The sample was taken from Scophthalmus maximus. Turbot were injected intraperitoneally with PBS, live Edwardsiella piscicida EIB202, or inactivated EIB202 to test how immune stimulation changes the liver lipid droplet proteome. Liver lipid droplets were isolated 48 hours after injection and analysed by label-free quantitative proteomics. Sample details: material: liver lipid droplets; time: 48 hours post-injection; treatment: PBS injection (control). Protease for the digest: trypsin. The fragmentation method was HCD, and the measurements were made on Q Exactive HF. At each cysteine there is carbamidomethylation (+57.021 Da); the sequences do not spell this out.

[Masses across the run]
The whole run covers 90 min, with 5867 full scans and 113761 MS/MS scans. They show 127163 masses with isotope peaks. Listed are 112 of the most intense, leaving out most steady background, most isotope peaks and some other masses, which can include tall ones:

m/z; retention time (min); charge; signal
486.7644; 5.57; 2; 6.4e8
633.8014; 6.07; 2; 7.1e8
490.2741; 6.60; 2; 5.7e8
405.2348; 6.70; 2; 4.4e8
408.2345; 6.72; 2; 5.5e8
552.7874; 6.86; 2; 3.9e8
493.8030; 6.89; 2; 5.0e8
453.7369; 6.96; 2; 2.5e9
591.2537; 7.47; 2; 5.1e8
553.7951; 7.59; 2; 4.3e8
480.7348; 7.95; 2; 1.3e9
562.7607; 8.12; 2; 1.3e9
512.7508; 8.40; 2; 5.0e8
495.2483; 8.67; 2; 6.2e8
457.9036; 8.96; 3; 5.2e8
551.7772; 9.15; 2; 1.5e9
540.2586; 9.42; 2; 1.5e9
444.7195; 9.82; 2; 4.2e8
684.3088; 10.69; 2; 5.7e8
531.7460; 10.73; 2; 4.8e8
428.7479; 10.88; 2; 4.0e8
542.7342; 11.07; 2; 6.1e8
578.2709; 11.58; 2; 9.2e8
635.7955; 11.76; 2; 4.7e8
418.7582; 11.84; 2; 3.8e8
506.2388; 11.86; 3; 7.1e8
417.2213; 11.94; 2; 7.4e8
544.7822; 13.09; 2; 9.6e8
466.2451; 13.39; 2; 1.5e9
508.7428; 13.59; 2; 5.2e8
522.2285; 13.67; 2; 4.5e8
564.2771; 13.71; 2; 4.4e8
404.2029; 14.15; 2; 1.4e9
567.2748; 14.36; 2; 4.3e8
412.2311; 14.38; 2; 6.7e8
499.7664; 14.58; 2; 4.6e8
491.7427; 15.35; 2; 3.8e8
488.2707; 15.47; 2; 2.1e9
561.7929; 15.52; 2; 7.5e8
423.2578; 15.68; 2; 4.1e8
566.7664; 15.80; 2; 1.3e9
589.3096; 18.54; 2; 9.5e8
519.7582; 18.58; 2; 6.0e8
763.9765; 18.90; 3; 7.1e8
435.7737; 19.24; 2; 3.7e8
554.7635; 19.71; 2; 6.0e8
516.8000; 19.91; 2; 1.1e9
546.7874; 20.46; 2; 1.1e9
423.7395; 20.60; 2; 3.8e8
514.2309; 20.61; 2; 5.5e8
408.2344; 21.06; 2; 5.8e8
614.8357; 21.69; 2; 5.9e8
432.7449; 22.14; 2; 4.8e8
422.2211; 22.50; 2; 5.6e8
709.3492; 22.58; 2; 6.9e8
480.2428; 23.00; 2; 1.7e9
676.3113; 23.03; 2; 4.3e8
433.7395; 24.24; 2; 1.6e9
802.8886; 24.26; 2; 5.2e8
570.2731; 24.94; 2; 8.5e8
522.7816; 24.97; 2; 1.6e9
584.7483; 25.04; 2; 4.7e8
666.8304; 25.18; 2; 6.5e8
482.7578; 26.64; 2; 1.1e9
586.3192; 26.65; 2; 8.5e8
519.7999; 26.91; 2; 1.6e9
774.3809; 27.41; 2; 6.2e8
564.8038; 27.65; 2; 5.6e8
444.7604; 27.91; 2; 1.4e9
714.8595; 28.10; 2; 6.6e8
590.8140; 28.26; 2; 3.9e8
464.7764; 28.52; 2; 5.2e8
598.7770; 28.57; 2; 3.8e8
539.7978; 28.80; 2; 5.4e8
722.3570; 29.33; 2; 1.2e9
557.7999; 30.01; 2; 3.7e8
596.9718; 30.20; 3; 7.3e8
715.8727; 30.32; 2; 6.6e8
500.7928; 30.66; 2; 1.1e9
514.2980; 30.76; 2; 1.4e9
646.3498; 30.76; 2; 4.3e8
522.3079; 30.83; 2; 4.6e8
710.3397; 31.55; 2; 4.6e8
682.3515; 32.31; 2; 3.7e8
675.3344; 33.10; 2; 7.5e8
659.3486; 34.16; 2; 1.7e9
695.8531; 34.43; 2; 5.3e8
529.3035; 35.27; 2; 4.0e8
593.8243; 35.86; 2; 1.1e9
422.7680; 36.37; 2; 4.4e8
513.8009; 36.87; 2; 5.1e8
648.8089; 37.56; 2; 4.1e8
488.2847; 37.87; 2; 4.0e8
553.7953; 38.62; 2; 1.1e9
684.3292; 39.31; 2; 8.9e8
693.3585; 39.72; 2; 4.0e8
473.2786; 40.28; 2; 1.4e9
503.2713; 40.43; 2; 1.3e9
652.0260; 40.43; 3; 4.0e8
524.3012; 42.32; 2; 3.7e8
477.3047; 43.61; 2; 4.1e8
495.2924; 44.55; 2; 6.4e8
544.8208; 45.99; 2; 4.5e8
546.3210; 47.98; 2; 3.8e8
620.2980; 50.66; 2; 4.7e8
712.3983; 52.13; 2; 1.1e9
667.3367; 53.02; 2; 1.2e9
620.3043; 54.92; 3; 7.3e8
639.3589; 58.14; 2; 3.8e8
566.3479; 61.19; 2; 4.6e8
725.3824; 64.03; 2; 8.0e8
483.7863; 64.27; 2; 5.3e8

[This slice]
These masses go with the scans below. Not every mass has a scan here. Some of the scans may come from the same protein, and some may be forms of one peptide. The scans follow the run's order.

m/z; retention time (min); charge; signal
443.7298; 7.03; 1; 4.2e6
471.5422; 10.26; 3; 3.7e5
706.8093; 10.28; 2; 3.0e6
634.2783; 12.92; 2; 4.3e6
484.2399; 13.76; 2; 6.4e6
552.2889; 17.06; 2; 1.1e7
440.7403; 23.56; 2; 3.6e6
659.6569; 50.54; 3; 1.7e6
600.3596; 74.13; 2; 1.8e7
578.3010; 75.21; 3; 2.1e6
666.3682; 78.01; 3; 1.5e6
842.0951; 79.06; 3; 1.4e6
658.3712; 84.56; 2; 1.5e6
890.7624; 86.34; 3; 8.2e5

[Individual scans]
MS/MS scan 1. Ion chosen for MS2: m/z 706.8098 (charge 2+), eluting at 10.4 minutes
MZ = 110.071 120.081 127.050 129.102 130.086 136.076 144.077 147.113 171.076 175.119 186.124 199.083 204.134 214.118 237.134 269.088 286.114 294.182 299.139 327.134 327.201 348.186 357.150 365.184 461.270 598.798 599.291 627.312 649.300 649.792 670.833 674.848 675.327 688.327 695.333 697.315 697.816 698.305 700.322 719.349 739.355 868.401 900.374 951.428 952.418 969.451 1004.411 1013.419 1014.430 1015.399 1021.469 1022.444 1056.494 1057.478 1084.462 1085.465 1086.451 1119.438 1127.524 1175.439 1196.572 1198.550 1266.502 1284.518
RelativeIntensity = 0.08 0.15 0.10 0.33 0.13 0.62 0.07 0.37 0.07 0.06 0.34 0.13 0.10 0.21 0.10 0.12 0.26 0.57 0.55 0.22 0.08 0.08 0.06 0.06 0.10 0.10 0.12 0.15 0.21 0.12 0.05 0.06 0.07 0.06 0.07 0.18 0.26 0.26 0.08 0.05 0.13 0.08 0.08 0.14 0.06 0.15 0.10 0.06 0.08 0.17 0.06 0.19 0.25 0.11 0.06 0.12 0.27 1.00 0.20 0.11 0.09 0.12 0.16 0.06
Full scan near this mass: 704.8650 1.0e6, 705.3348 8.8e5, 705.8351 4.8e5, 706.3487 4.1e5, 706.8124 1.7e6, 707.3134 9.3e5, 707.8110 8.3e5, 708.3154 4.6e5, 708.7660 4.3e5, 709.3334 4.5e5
Proposed peptide: DALRDECSGDFK
Estimated confidence: highly likely, 90%
What each peak is: [(1119.438, "b(10)"), (294.182, "y(2)"), (147.113, "y(1)"), (129.102, "y(1)-18"), (649.300, "y(11)^2"), (1266.502, "b(11)"), (120.081, "imm. F"), (130.086, "y(1)-17"), (1004.411, "b(9)"), (700.322, "b(6)"), (357.150, "y(6)^2")]

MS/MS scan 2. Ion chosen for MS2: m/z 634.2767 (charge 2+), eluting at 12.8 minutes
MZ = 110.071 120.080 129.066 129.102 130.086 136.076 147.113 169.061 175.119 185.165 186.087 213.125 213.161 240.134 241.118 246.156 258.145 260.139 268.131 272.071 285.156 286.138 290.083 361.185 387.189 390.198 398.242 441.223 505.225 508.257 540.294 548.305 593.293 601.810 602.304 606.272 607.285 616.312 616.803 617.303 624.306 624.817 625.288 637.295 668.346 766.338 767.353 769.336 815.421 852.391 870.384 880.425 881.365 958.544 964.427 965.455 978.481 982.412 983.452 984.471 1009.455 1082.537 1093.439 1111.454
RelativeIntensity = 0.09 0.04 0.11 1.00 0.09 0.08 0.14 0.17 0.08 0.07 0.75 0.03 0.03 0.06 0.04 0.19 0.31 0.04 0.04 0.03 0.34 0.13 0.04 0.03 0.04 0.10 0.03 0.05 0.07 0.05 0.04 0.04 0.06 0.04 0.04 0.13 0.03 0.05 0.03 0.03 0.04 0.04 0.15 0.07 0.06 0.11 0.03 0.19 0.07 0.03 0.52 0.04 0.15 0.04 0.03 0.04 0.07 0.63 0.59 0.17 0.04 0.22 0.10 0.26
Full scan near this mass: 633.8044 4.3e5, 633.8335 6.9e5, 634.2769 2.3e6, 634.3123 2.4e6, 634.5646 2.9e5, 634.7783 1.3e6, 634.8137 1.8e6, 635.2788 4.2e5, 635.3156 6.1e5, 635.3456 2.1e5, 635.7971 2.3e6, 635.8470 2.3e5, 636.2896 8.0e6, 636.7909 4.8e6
Proposed peptide: ECYFQVHER
Estimated confidence: highly likely, 90%
What each peak is: [(1093.439, "b(8)"), (110.071, "imm. H"), (175.119, "y(1)"), (136.076, "imm. Y"), (815.421, "y(6)"), (978.481, "y(7)"), (668.346, "y(5)"), (441.223, "y(3)"), (540.294, "y(4)"), (120.080, "imm. F"), (290.083, "b(2)"), (272.071, "b(2)-18")]

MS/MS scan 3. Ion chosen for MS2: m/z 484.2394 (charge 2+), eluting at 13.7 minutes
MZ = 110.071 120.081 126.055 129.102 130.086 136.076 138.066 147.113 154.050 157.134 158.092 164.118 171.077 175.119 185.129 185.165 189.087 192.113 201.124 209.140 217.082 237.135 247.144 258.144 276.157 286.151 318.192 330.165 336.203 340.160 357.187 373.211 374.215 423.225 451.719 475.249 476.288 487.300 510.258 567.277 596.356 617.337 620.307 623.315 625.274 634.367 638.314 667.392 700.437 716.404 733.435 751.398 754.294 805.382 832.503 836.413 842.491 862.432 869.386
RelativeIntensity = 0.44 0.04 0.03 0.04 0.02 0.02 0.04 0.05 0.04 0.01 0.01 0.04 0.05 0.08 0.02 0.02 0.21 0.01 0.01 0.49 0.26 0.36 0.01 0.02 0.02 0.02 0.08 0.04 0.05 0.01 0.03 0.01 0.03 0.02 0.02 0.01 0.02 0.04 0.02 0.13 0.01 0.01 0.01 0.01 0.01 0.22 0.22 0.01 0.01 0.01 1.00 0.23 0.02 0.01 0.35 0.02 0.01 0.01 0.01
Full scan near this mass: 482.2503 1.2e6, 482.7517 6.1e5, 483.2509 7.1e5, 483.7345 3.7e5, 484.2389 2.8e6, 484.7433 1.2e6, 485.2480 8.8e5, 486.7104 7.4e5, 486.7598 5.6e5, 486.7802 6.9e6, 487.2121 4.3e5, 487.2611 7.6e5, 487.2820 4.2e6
Proposed peptide: SELAGSFEK
Estimated confidence: almost certain, 99%
What each peak is: [(217.082, "b(2)"), (751.398, "y(7)"), (638.314, "y(6)"), (189.087, "a(2)"), (567.277, "y(5)"), (147.113, "y(1)"), (330.165, "b(3)"), (120.081, "imm. F"), (129.102, "y(1)-18"), (130.086, "y(1)-17"), (276.157, "y(2)"), (510.258, "y(4)"), (423.225, "y(3)"), (258.144, "y(2)-18"), (620.307, "y(6)-18"), (862.432, "y(8)-18")]

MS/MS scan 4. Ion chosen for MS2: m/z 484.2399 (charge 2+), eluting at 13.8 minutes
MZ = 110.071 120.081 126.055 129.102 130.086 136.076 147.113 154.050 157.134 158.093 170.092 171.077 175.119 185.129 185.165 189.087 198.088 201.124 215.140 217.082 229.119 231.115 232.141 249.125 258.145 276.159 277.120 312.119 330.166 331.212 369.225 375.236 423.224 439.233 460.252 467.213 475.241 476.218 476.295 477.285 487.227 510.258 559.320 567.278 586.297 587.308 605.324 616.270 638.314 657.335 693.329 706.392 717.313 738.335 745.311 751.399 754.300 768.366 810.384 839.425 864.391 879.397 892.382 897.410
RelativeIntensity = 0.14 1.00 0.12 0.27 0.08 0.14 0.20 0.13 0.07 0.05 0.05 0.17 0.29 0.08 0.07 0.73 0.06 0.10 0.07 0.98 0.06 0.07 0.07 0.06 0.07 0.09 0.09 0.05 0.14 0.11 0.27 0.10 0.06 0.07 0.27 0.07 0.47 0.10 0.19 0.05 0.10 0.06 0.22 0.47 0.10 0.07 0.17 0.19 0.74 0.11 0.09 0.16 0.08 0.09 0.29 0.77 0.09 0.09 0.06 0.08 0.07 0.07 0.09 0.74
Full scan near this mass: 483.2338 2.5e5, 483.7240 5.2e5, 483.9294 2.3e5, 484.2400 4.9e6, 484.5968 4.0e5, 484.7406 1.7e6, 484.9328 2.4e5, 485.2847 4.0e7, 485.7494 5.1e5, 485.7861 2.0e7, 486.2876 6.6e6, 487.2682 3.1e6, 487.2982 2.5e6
The same precursor as scan 3 and at about the same time. Shared peaks include that scan's b(3), y(1), y(2), y(3), y(4), y(5), y(6) and y(7).
Proposed peptide: SELAGSFEK
Estimated confidence: almost certain, 99%
What each peak is: [(120.081, "imm. F"), (217.082, "b(2)"), (751.399, "y(7)"), (638.314, "y(6)"), (189.087, "a(2)"), (567.278, "y(5)"), (129.102, "y(1)-18"), (147.113, "y(1)"), (330.166, "b(3)"), (277.120, "FE internal"), (276.159, "y(2)"), (130.086, "y(1)-17"), (185.129, "LA internal"), (157.134, "LA-28 internal"), (258.145, "y(2)-18"), (249.125, "FE-28 internal"), (510.258, "y(4)"), (423.224, "y(3)")]

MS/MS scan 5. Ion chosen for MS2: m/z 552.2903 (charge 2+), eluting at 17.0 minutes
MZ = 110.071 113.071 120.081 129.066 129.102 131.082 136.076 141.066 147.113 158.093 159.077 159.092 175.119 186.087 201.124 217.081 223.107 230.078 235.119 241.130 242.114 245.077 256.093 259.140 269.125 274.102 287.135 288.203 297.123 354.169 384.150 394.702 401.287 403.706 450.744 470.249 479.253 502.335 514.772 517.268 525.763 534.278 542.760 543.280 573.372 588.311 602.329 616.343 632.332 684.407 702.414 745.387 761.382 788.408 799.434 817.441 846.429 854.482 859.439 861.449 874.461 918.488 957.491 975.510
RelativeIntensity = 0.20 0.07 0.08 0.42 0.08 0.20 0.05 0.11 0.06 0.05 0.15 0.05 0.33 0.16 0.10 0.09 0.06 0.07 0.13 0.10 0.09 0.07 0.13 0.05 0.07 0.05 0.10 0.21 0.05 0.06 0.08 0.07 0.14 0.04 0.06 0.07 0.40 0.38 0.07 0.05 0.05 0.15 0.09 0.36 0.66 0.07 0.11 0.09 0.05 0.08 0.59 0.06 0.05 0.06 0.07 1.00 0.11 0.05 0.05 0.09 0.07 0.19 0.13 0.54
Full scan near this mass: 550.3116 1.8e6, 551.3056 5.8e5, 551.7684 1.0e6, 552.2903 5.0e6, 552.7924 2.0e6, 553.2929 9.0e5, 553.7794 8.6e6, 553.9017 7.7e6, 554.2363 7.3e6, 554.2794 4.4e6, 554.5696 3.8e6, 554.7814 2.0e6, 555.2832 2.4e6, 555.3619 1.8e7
Proposed peptide: GAGTDEATLIR
Estimated confidence: almost certain, 99%
What each peak is: [(817.441, "y(7)"), (573.372, "y(5)"), (702.414, "y(6)"), (975.510, "y(9)"), (129.066, "b(2)"), (479.253, "y(9)-18^2"), (502.335, "y(4)"), (543.280, "parent-18^2"), (175.119, "y(1)"), (288.203, "y(2)"), (131.082, "GT-28 internal"), (918.488, "y(8)"), (186.087, "b(3)"), (159.077, "GT internal"), (401.287, "y(3)"), (256.093, "GTD-18 internal"), (957.491, "y(9)-18"), (141.066, "GT-18 internal"), (287.135, "b(4)"), (217.081, "TD internal"), (384.150, "b(5)-18"), (684.407, "y(6)-18"), (799.434, "y(7)-18"), (514.772, "y(10)-18^2"), (245.077, "DE internal"), (269.125, "b(4)-18"), (450.744, "y(8)-18^2"), (274.102, "GTD internal"), (158.093, "a(3)"), (259.140, "a(4)")]

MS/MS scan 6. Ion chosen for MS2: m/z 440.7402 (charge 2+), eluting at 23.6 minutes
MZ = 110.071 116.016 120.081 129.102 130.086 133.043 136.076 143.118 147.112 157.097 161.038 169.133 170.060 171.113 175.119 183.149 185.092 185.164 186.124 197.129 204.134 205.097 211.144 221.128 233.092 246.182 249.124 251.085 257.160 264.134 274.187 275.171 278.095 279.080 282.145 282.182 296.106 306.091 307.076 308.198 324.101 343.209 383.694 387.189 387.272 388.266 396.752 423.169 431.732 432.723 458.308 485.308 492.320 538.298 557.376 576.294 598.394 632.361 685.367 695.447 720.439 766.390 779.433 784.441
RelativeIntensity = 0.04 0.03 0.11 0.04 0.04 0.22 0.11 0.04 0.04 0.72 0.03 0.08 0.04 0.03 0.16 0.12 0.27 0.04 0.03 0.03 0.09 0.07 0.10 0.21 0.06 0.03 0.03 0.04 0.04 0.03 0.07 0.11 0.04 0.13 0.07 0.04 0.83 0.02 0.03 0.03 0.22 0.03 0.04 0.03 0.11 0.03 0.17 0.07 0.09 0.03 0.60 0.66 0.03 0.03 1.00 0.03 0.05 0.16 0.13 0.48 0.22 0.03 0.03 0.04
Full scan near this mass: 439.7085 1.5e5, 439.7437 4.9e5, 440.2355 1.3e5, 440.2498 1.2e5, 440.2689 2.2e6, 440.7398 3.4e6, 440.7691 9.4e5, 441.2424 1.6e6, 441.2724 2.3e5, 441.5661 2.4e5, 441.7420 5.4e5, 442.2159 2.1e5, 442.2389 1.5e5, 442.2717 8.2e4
Proposed peptide: CYVALVR
Estimated confidence: almost certain, 98%
What each peak is: [(557.376, "y(5)"), (296.106, "a(2)"), (458.308, "y(4)"), (324.101, "b(2)"), (720.439, "y(6)"), (133.043, "a(1)"), (175.119, "y(1)"), (387.272, "y(3)"), (136.076, "imm. Y"), (431.732, "parent-18^2"), (423.169, "b(3)"), (274.187, "y(2)"), (143.118, "VA-28 internal"), (257.160, "y(2)-17"), (171.113, "VA internal"), (306.091, "b(2)-18")]

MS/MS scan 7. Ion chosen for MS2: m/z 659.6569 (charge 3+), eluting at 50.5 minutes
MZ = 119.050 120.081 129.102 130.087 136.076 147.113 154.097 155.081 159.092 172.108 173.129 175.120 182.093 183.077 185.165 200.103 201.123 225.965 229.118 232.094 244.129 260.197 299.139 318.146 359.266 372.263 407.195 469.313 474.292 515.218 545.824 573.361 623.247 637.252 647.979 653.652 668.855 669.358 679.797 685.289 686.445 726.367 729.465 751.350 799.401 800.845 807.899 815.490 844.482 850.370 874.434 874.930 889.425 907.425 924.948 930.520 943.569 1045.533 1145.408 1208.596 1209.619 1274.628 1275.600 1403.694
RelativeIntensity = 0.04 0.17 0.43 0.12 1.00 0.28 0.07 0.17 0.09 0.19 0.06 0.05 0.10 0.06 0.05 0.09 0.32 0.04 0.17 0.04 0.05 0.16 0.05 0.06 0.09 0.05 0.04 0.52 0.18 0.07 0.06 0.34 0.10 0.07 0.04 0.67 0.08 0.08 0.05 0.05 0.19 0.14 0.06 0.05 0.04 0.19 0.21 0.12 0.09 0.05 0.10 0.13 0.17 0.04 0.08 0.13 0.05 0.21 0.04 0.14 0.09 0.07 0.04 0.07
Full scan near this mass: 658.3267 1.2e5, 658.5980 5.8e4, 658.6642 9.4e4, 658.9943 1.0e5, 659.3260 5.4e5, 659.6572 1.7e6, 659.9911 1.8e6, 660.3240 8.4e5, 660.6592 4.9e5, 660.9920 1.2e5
Proposed peptide: QAYYDKYDDELVDVLK
Estimated confidence: almost certain, 99%
What each peak is: [(136.076, "imm. Y"), (653.652, "parent-18^3"), (129.102, "y(1)-18"), (573.361, "y(5)"), (147.113, "y(1)"), (1045.533, "y(9)"), (807.899, "y(13)^2"), (172.108, "a(2)"), (800.845, "b(13)-18^2"), (686.445, "y(6)"), (474.292, "y(4)"), (889.425, "y(14)^2"), (260.197, "y(2)"), (726.367, "y(12)^2"), (1208.596, "y(10)"), (930.520, "y(8)"), (815.490, "y(7)"), (130.087, "y(1)-17"), (623.247, "b(5)-18"), (182.093, "b(2)-18"), (200.103, "b(2)"), (359.266, "y(3)"), (669.358, "y(11)^2 isotope"), (668.855, "y(11)^2"), (924.948, "y(15)^2"), (637.252, "b(10)-18^2"), (515.218, "b(8)-18^2"), (183.077, "b(2)-17"), (244.129, "DK internal"), (850.370, "b(14)-18^2"), (407.195, "YDK internal")]

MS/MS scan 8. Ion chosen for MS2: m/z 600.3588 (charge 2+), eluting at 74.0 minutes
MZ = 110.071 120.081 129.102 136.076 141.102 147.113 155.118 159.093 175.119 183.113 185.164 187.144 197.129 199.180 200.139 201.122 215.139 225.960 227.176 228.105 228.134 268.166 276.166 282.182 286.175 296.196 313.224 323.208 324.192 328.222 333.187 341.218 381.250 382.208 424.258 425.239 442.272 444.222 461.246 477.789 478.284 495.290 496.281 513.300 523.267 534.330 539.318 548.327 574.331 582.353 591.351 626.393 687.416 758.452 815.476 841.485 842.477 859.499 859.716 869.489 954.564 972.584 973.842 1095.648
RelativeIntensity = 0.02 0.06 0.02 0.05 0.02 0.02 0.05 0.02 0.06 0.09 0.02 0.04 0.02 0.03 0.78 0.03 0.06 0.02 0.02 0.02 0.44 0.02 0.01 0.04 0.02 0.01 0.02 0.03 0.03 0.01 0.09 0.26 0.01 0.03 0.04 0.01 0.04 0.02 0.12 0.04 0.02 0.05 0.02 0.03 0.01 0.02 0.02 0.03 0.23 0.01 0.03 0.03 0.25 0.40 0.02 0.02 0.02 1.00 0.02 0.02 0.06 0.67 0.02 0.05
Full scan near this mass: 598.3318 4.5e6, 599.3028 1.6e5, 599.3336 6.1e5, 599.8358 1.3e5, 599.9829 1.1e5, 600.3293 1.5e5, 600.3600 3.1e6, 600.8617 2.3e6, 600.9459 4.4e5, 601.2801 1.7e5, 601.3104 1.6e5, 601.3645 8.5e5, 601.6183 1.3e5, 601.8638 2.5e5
Proposed peptide: NLLTALLQGTR
Estimated confidence: almost certain, 99%
What each peak is: [(859.499, "y(8)"), (200.139, "a(2)"), (972.584, "y(9)"), (228.134, "b(2)"), (758.452, "y(7)"), (341.218, "b(3)"), (687.416, "y(6)"), (574.331, "y(5)"), (461.246, "y(4)"), (333.187, "y(3)"), (215.139, "LT internal"), (175.119, "y(1)"), (495.290, "b(5)-18"), (477.789, "y(9)-18^2"), (187.144, "LT-28 internal"), (424.258, "b(4)-18"), (591.351, "parent-18^2"), (324.192, "b(3)-17"), (323.208, "b(3)-18"), (513.300, "b(5)"), (199.180, "LL-28 internal"), (626.393, "b(6)"), (268.166, "LTA-18 internal"), (841.485, "y(8)-18"), (286.175, "LTA internal"), (478.284, "y(9)-17^2"), (444.222, "y(4)-17"), (227.176, "LL internal"), (197.129, "LT-18 internal"), (496.281, "b(5)-17"), (313.224, "a(3)"), (534.330, "y(10)-18^2"), (842.477, "y(8)-17"), (276.166, "y(2)"), (328.222, "LLT internal"), (425.239, "b(4)-17")]

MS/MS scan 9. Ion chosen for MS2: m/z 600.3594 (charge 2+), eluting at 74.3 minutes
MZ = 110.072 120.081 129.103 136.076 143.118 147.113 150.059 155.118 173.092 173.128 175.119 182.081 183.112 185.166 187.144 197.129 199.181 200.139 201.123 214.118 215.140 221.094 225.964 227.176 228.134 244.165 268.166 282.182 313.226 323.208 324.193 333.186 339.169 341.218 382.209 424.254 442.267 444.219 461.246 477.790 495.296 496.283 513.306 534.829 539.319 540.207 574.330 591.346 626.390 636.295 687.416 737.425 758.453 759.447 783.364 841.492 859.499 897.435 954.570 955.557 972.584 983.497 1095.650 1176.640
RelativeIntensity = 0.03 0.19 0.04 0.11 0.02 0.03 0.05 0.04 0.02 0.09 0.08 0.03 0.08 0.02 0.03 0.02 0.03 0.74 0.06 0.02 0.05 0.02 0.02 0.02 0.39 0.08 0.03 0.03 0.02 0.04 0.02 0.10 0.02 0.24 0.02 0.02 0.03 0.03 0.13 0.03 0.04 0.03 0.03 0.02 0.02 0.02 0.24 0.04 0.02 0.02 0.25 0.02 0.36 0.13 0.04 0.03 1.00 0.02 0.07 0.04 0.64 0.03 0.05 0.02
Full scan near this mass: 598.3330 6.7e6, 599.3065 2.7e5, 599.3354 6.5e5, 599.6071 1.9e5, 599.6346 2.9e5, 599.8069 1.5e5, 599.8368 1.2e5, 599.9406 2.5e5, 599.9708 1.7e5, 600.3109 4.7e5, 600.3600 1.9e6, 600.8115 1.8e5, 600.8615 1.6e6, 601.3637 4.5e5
Same precursor as scan 8 and at about the same time. Shared peaks include scan 8's y(1), y(3), y(4), y(5), y(6), y(7), y(8) and y(9).
Proposed peptide: NLLTALLQGTR
Estimated confidence: almost certain, 99%
What each peak is: [(859.499, "y(8)"), (200.139, "a(2)"), (972.584, "y(9)"), (228.134, "b(2)"), (758.453, "y(7)"), (687.416, "y(6)"), (574.330, "y(5)"), (341.218, "b(3)"), (461.246, "y(4)"), (333.186, "y(3)"), (175.119, "y(1)"), (954.570, "y(9)-18"), (215.140, "LT internal"), (323.208, "b(3)-18"), (955.557, "y(9)-17"), (495.296, "b(5)-18"), (442.267, "b(4)"), (477.790, "y(9)-18^2"), (187.144, "LT-28 internal"), (444.219, "y(4)-17"), (496.283, "b(5)-17"), (513.306, "b(5)"), (199.181, "LL-28 internal"), (841.492, "y(8)-18"), (197.129, "LT-18 internal"), (324.193, "b(3)-17"), (534.829, "y(10)-17^2"), (424.254, "b(4)-18"), (313.226, "a(3)"), (626.390, "b(6)"), (227.176, "LL internal"), (173.092, "TA internal")]

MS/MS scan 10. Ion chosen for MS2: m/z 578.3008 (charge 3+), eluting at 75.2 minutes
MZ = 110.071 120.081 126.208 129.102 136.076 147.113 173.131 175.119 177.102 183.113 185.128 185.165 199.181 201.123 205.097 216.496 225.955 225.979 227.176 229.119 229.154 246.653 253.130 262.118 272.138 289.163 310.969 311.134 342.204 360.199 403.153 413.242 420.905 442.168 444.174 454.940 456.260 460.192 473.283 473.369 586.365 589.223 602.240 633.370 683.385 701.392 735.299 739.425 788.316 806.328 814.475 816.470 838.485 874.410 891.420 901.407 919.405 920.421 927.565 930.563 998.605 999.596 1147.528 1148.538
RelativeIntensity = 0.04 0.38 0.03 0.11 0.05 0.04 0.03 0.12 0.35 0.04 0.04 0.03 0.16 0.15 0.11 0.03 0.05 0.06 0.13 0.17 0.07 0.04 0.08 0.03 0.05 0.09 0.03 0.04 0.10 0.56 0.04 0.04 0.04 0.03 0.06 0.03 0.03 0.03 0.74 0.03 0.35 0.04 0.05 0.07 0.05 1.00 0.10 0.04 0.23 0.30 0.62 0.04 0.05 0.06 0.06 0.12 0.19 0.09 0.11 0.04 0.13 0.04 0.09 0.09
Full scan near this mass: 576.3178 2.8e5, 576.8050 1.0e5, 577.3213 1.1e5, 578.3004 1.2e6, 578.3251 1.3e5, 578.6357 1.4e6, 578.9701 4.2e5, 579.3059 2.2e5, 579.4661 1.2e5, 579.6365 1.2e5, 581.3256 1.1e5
Proposed peptide: GFGTDEQAIIDILANR
Estimated confidence: almost certain, 99%
What each peak is: [(701.392, "y(6)"), (473.283, "y(4)"), (814.475, "y(7)"), (360.199, "y(3)"), (120.081, "imm. F"), (177.102, "a(2)"), (586.365, "y(5)"), (806.328, "b(8)"), (788.316, "b(8)-18"), (919.405, "b(9)"), (229.119, "ID internal"), (199.181, "II-28 internal"), (201.123, "ID-28 internal"), (227.176, "II internal"), (998.605, "y(9)"), (175.119, "y(1)"), (901.407, "b(9)-18"), (205.097, "b(2)"), (927.565, "y(8)"), (342.204, "IID internal"), (735.299, "b(7)"), (289.163, "y(2)"), (1148.538, "b(11) isotope"), (1147.528, "b(11)"), (891.420, "a(9)"), (444.174, "DEQA internal"), (683.385, "y(6)-18"), (272.138, "y(2)-17"), (185.128, "AI internal"), (589.223, "b(6)-18"), (413.242, "AIID internal"), (262.118, "b(3)"), (456.260, "y(4)-17"), (460.192, "b(5)-18")]

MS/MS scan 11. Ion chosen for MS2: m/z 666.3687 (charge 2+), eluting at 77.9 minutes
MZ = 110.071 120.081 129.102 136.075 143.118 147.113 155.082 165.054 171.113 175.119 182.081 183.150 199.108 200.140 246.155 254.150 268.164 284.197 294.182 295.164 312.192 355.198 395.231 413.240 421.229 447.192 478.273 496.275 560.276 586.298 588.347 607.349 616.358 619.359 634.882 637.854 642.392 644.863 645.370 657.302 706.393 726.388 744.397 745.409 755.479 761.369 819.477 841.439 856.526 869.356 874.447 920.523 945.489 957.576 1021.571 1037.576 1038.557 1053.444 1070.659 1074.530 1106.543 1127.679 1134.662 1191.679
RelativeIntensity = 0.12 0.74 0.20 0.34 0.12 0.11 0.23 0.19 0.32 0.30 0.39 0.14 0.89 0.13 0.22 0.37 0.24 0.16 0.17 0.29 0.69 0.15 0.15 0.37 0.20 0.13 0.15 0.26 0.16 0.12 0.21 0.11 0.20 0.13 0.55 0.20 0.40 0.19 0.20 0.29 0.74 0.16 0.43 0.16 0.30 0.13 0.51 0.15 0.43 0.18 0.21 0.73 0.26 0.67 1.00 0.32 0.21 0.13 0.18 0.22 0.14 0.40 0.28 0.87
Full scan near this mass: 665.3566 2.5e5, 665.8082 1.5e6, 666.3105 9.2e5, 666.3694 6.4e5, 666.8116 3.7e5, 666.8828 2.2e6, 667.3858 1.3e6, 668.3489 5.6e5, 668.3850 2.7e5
Proposed peptide: AILAM(ox)LDPPVIY
Estimated confidence: about even, 60%
What each peak is: [(744.397, "b(7)"), (182.081, "y(1)"), (136.075, "imm. Y"), (1037.576, "b(10)"), (295.164, "y(2)"), (945.489, "y(8)-18"), (588.347, "y(5)"), (726.388, "b(7)-18"), (841.439, "b(8)")]

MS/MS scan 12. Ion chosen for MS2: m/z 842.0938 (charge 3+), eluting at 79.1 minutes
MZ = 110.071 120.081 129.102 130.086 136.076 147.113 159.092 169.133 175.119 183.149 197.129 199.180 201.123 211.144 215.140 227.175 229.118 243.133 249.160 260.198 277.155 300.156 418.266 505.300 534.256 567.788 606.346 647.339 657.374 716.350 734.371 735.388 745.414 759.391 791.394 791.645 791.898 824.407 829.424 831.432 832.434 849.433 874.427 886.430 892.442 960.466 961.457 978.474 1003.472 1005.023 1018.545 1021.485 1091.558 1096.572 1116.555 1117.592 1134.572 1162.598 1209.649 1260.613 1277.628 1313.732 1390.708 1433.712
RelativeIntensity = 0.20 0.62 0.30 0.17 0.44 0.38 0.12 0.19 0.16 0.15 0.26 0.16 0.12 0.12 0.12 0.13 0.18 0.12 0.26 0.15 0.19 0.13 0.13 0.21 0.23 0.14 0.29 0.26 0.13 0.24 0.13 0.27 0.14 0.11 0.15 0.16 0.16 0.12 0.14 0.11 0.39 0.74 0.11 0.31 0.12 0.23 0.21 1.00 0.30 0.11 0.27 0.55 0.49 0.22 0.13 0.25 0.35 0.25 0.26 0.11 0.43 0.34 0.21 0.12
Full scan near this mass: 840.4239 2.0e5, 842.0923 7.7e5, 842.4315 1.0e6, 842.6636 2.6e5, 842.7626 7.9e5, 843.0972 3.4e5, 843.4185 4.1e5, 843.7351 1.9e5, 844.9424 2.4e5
Proposed peptide: IYEQLSGTEILDALENETSGTLK
Estimated confidence: almost certain, 99%
What each peak is: [(978.474, "y(9)"), (849.433, "y(8)"), (1021.485, "b(9)"), (1091.558, "y(10)"), (136.076, "imm. Y"), (1277.628, "y(12)"), (147.113, "y(1)"), (1134.572, "b(10)"), (129.102, "y(1)-18"), (1003.472, "b(9)-18"), (606.346, "y(6)"), (735.388, "y(7)"), (197.129, "TL-18 internal"), (647.339, "b(5)"), (249.160, "a(2)"), (1162.598, "y(11)"), (960.466, "y(9)-18"), (534.256, "b(4)"), (505.300, "y(5)"), (1390.708, "y(13)"), (961.457, "y(9)-17"), (277.155, "b(2)"), (229.118, "LD internal"), (130.086, "y(1)-17"), (199.180, "IL-28 internal"), (791.394, "b(7)"), (260.198, "y(2)"), (418.266, "y(4)"), (734.371, "b(6)"), (300.156, "LDA internal"), (1116.555, "b(10)-18"), (227.175, "IL internal"), (215.140, "TL internal"), (243.133, "EI internal"), (892.442, "b(8)"), (201.123, "y(4)-17^2"), (1433.712, "b(13)"), (874.427, "b(8)-18")]

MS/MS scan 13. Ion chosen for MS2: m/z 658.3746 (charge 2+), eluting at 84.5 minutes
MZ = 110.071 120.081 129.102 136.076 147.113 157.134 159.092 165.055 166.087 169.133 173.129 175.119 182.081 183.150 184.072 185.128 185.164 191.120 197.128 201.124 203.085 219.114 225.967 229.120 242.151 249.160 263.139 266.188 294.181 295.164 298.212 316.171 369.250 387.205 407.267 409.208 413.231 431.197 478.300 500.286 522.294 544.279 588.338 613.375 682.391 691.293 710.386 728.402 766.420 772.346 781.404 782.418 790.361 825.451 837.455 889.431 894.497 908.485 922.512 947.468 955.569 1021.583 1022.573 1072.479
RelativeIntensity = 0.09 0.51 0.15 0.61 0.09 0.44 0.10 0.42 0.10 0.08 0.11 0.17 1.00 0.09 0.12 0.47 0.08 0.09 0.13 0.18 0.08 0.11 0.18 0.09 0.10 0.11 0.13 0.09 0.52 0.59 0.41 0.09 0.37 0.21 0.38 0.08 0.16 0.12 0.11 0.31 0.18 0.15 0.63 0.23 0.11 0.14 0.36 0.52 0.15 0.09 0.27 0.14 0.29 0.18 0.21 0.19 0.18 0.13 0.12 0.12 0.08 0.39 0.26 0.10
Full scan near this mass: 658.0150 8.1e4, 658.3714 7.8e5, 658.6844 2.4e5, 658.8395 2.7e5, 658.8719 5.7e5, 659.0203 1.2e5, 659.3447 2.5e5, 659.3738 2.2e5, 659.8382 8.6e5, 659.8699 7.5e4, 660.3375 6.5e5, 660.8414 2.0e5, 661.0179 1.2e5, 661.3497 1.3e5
Proposed peptide: AILAMLDPPVIY
Estimated confidence: almost certain, 99%
What each peak is: [(182.081, "y(1)"), (588.338, "y(5)"), (136.076, "imm. Y"), (295.164, "y(2)"), (728.402, "b(7)"), (294.181, "PPV internal"), (185.128, "b(2)"), (157.134, "a(2)"), (298.212, "b(3)"), (1021.583, "b(10)"), (407.267, "PPVI internal"), (369.250, "b(4)"), (710.386, "b(7)-18"), (500.286, "b(5)"), (613.375, "b(6)"), (201.124, "LD-28 internal"), (825.451, "b(8)"), (197.128, "PV internal"), (922.512, "b(9)"), (431.197, "AMLD internal"), (316.171, "LAM internal"), (229.120, "LD internal"), (409.208, "DPPV internal"), (203.085, "AM internal"), (169.133, "PV-28 internal")]

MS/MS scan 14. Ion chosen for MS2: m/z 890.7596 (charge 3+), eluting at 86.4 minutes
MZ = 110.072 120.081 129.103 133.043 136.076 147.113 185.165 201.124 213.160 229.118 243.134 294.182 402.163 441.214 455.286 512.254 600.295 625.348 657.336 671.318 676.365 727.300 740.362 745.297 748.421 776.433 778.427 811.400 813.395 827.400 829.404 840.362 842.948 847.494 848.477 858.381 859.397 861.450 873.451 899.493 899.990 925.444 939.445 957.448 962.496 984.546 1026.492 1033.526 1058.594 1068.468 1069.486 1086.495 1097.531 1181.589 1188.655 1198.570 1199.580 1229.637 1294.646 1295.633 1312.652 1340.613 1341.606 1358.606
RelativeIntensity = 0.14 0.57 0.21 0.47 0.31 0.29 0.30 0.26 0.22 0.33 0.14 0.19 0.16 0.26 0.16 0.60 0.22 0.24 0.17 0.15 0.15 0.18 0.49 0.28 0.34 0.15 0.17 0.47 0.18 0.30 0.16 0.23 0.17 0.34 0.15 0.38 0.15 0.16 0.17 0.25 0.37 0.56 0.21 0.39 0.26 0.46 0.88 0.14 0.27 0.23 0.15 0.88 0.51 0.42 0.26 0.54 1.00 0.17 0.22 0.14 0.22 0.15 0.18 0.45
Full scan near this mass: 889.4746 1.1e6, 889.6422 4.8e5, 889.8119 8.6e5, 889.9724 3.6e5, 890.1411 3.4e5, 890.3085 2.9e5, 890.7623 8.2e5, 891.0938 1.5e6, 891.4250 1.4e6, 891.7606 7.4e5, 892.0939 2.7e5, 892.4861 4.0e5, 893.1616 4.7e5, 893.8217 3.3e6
Proposed peptide: GAGTDEDVLVELLCTATNADIAM(ox)FK
Estimated confidence: almost certain, 99%
What each peak is: [(1199.580, "b(12)"), (1026.492, "y(9)"), (1086.495, "b(11)"), (512.254, "y(4)"), (120.081, "imm. F"), (925.444, "y(8)"), (1198.570, "y(11)"), (1097.531, "y(10)"), (740.362, "y(6)"), (811.400, "y(7)"), (133.043, "imm. C(cam)"), (1358.606, "y(12)"), (957.448, "b(10)"), (858.381, "b(9)"), (229.118, "VE internal"), (185.165, "VL-28 internal"), (147.113, "y(1)"), (745.297, "b(8)"), (441.214, "y(3)"), (201.124, "VE-28 internal"), (962.496, "y(9)-64"), (625.348, "y(5)"), (840.362, "b(9)-18"), (1068.468, "b(11)-18"), (1312.652, "b(13)"), (1294.646, "b(13)-18"), (213.160, "VL internal"), (129.103, "y(1)-18"), (939.445, "b(10)-18"), (294.182, "y(2)"), (1341.606, "y(12)-18 isotope"), (727.300, "b(8)-18"), (861.450, "y(8)-64"), (455.286, "LVEL internal"), (402.163, "b(5)"), (676.365, "y(6)-64"), (1340.613, "y(12)-18"), (1033.526, "y(10)-64"), (243.134, "EL internal")]

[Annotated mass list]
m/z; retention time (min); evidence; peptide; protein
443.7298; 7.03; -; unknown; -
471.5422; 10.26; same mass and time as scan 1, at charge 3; DALRDECSGDFK; Annexin (A0A6A4SCY1)
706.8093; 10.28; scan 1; DALRDECSGDFK; Annexin (A0A6A4SCY1)
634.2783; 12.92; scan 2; ECYFQVHER; Annexin (A0A6A4SCY1)
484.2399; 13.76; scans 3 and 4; SELAGSFEK; Annexin (A0A6A4SCY1)
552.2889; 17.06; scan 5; GAGTDEATLIR; Annexin (A0A6A4SCY1)
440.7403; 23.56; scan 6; CYVALVR; Annexin (A0A6A4SCY1)
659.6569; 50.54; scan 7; QAYYDKYDDELVDVLK; Annexin (A0A6A4SCY1)
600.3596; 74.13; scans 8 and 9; NLLTALLQGTR; Annexin (A0A6A4SCY1)
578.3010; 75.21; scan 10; GFGTDEQAIIDILANR; Annexin (A0A6A4SCY1)
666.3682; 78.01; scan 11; AILAM(ox)LDPPVIY (uncertain); Annexin (A0A6A4SCY1), if the peptide is right
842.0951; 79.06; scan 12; IYEQLSGTEILDALENETSGTLK; Annexin (A0A6A4SCY1)
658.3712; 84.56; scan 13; AILAMLDPPVIY; Annexin (A0A6A4SCY1)
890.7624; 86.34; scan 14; GAGTDEDVLVELLCTATNADIAM(ox)FK; Annexin (A0A6A4SCY1)

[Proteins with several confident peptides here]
- Scans 1, 2, 3, 4, 5, 6, 7, 8, 9, 10, 12, 13 and 14: 11 peptides of Annexin (F2P81_019539, A0A6A4SCY1). These scans cover residues 95-110, 120-156, 167-200, 216-226, 277-299, 301-307, 326-336 and 363-374 of its 382 residues. Scan 11 may belong here too.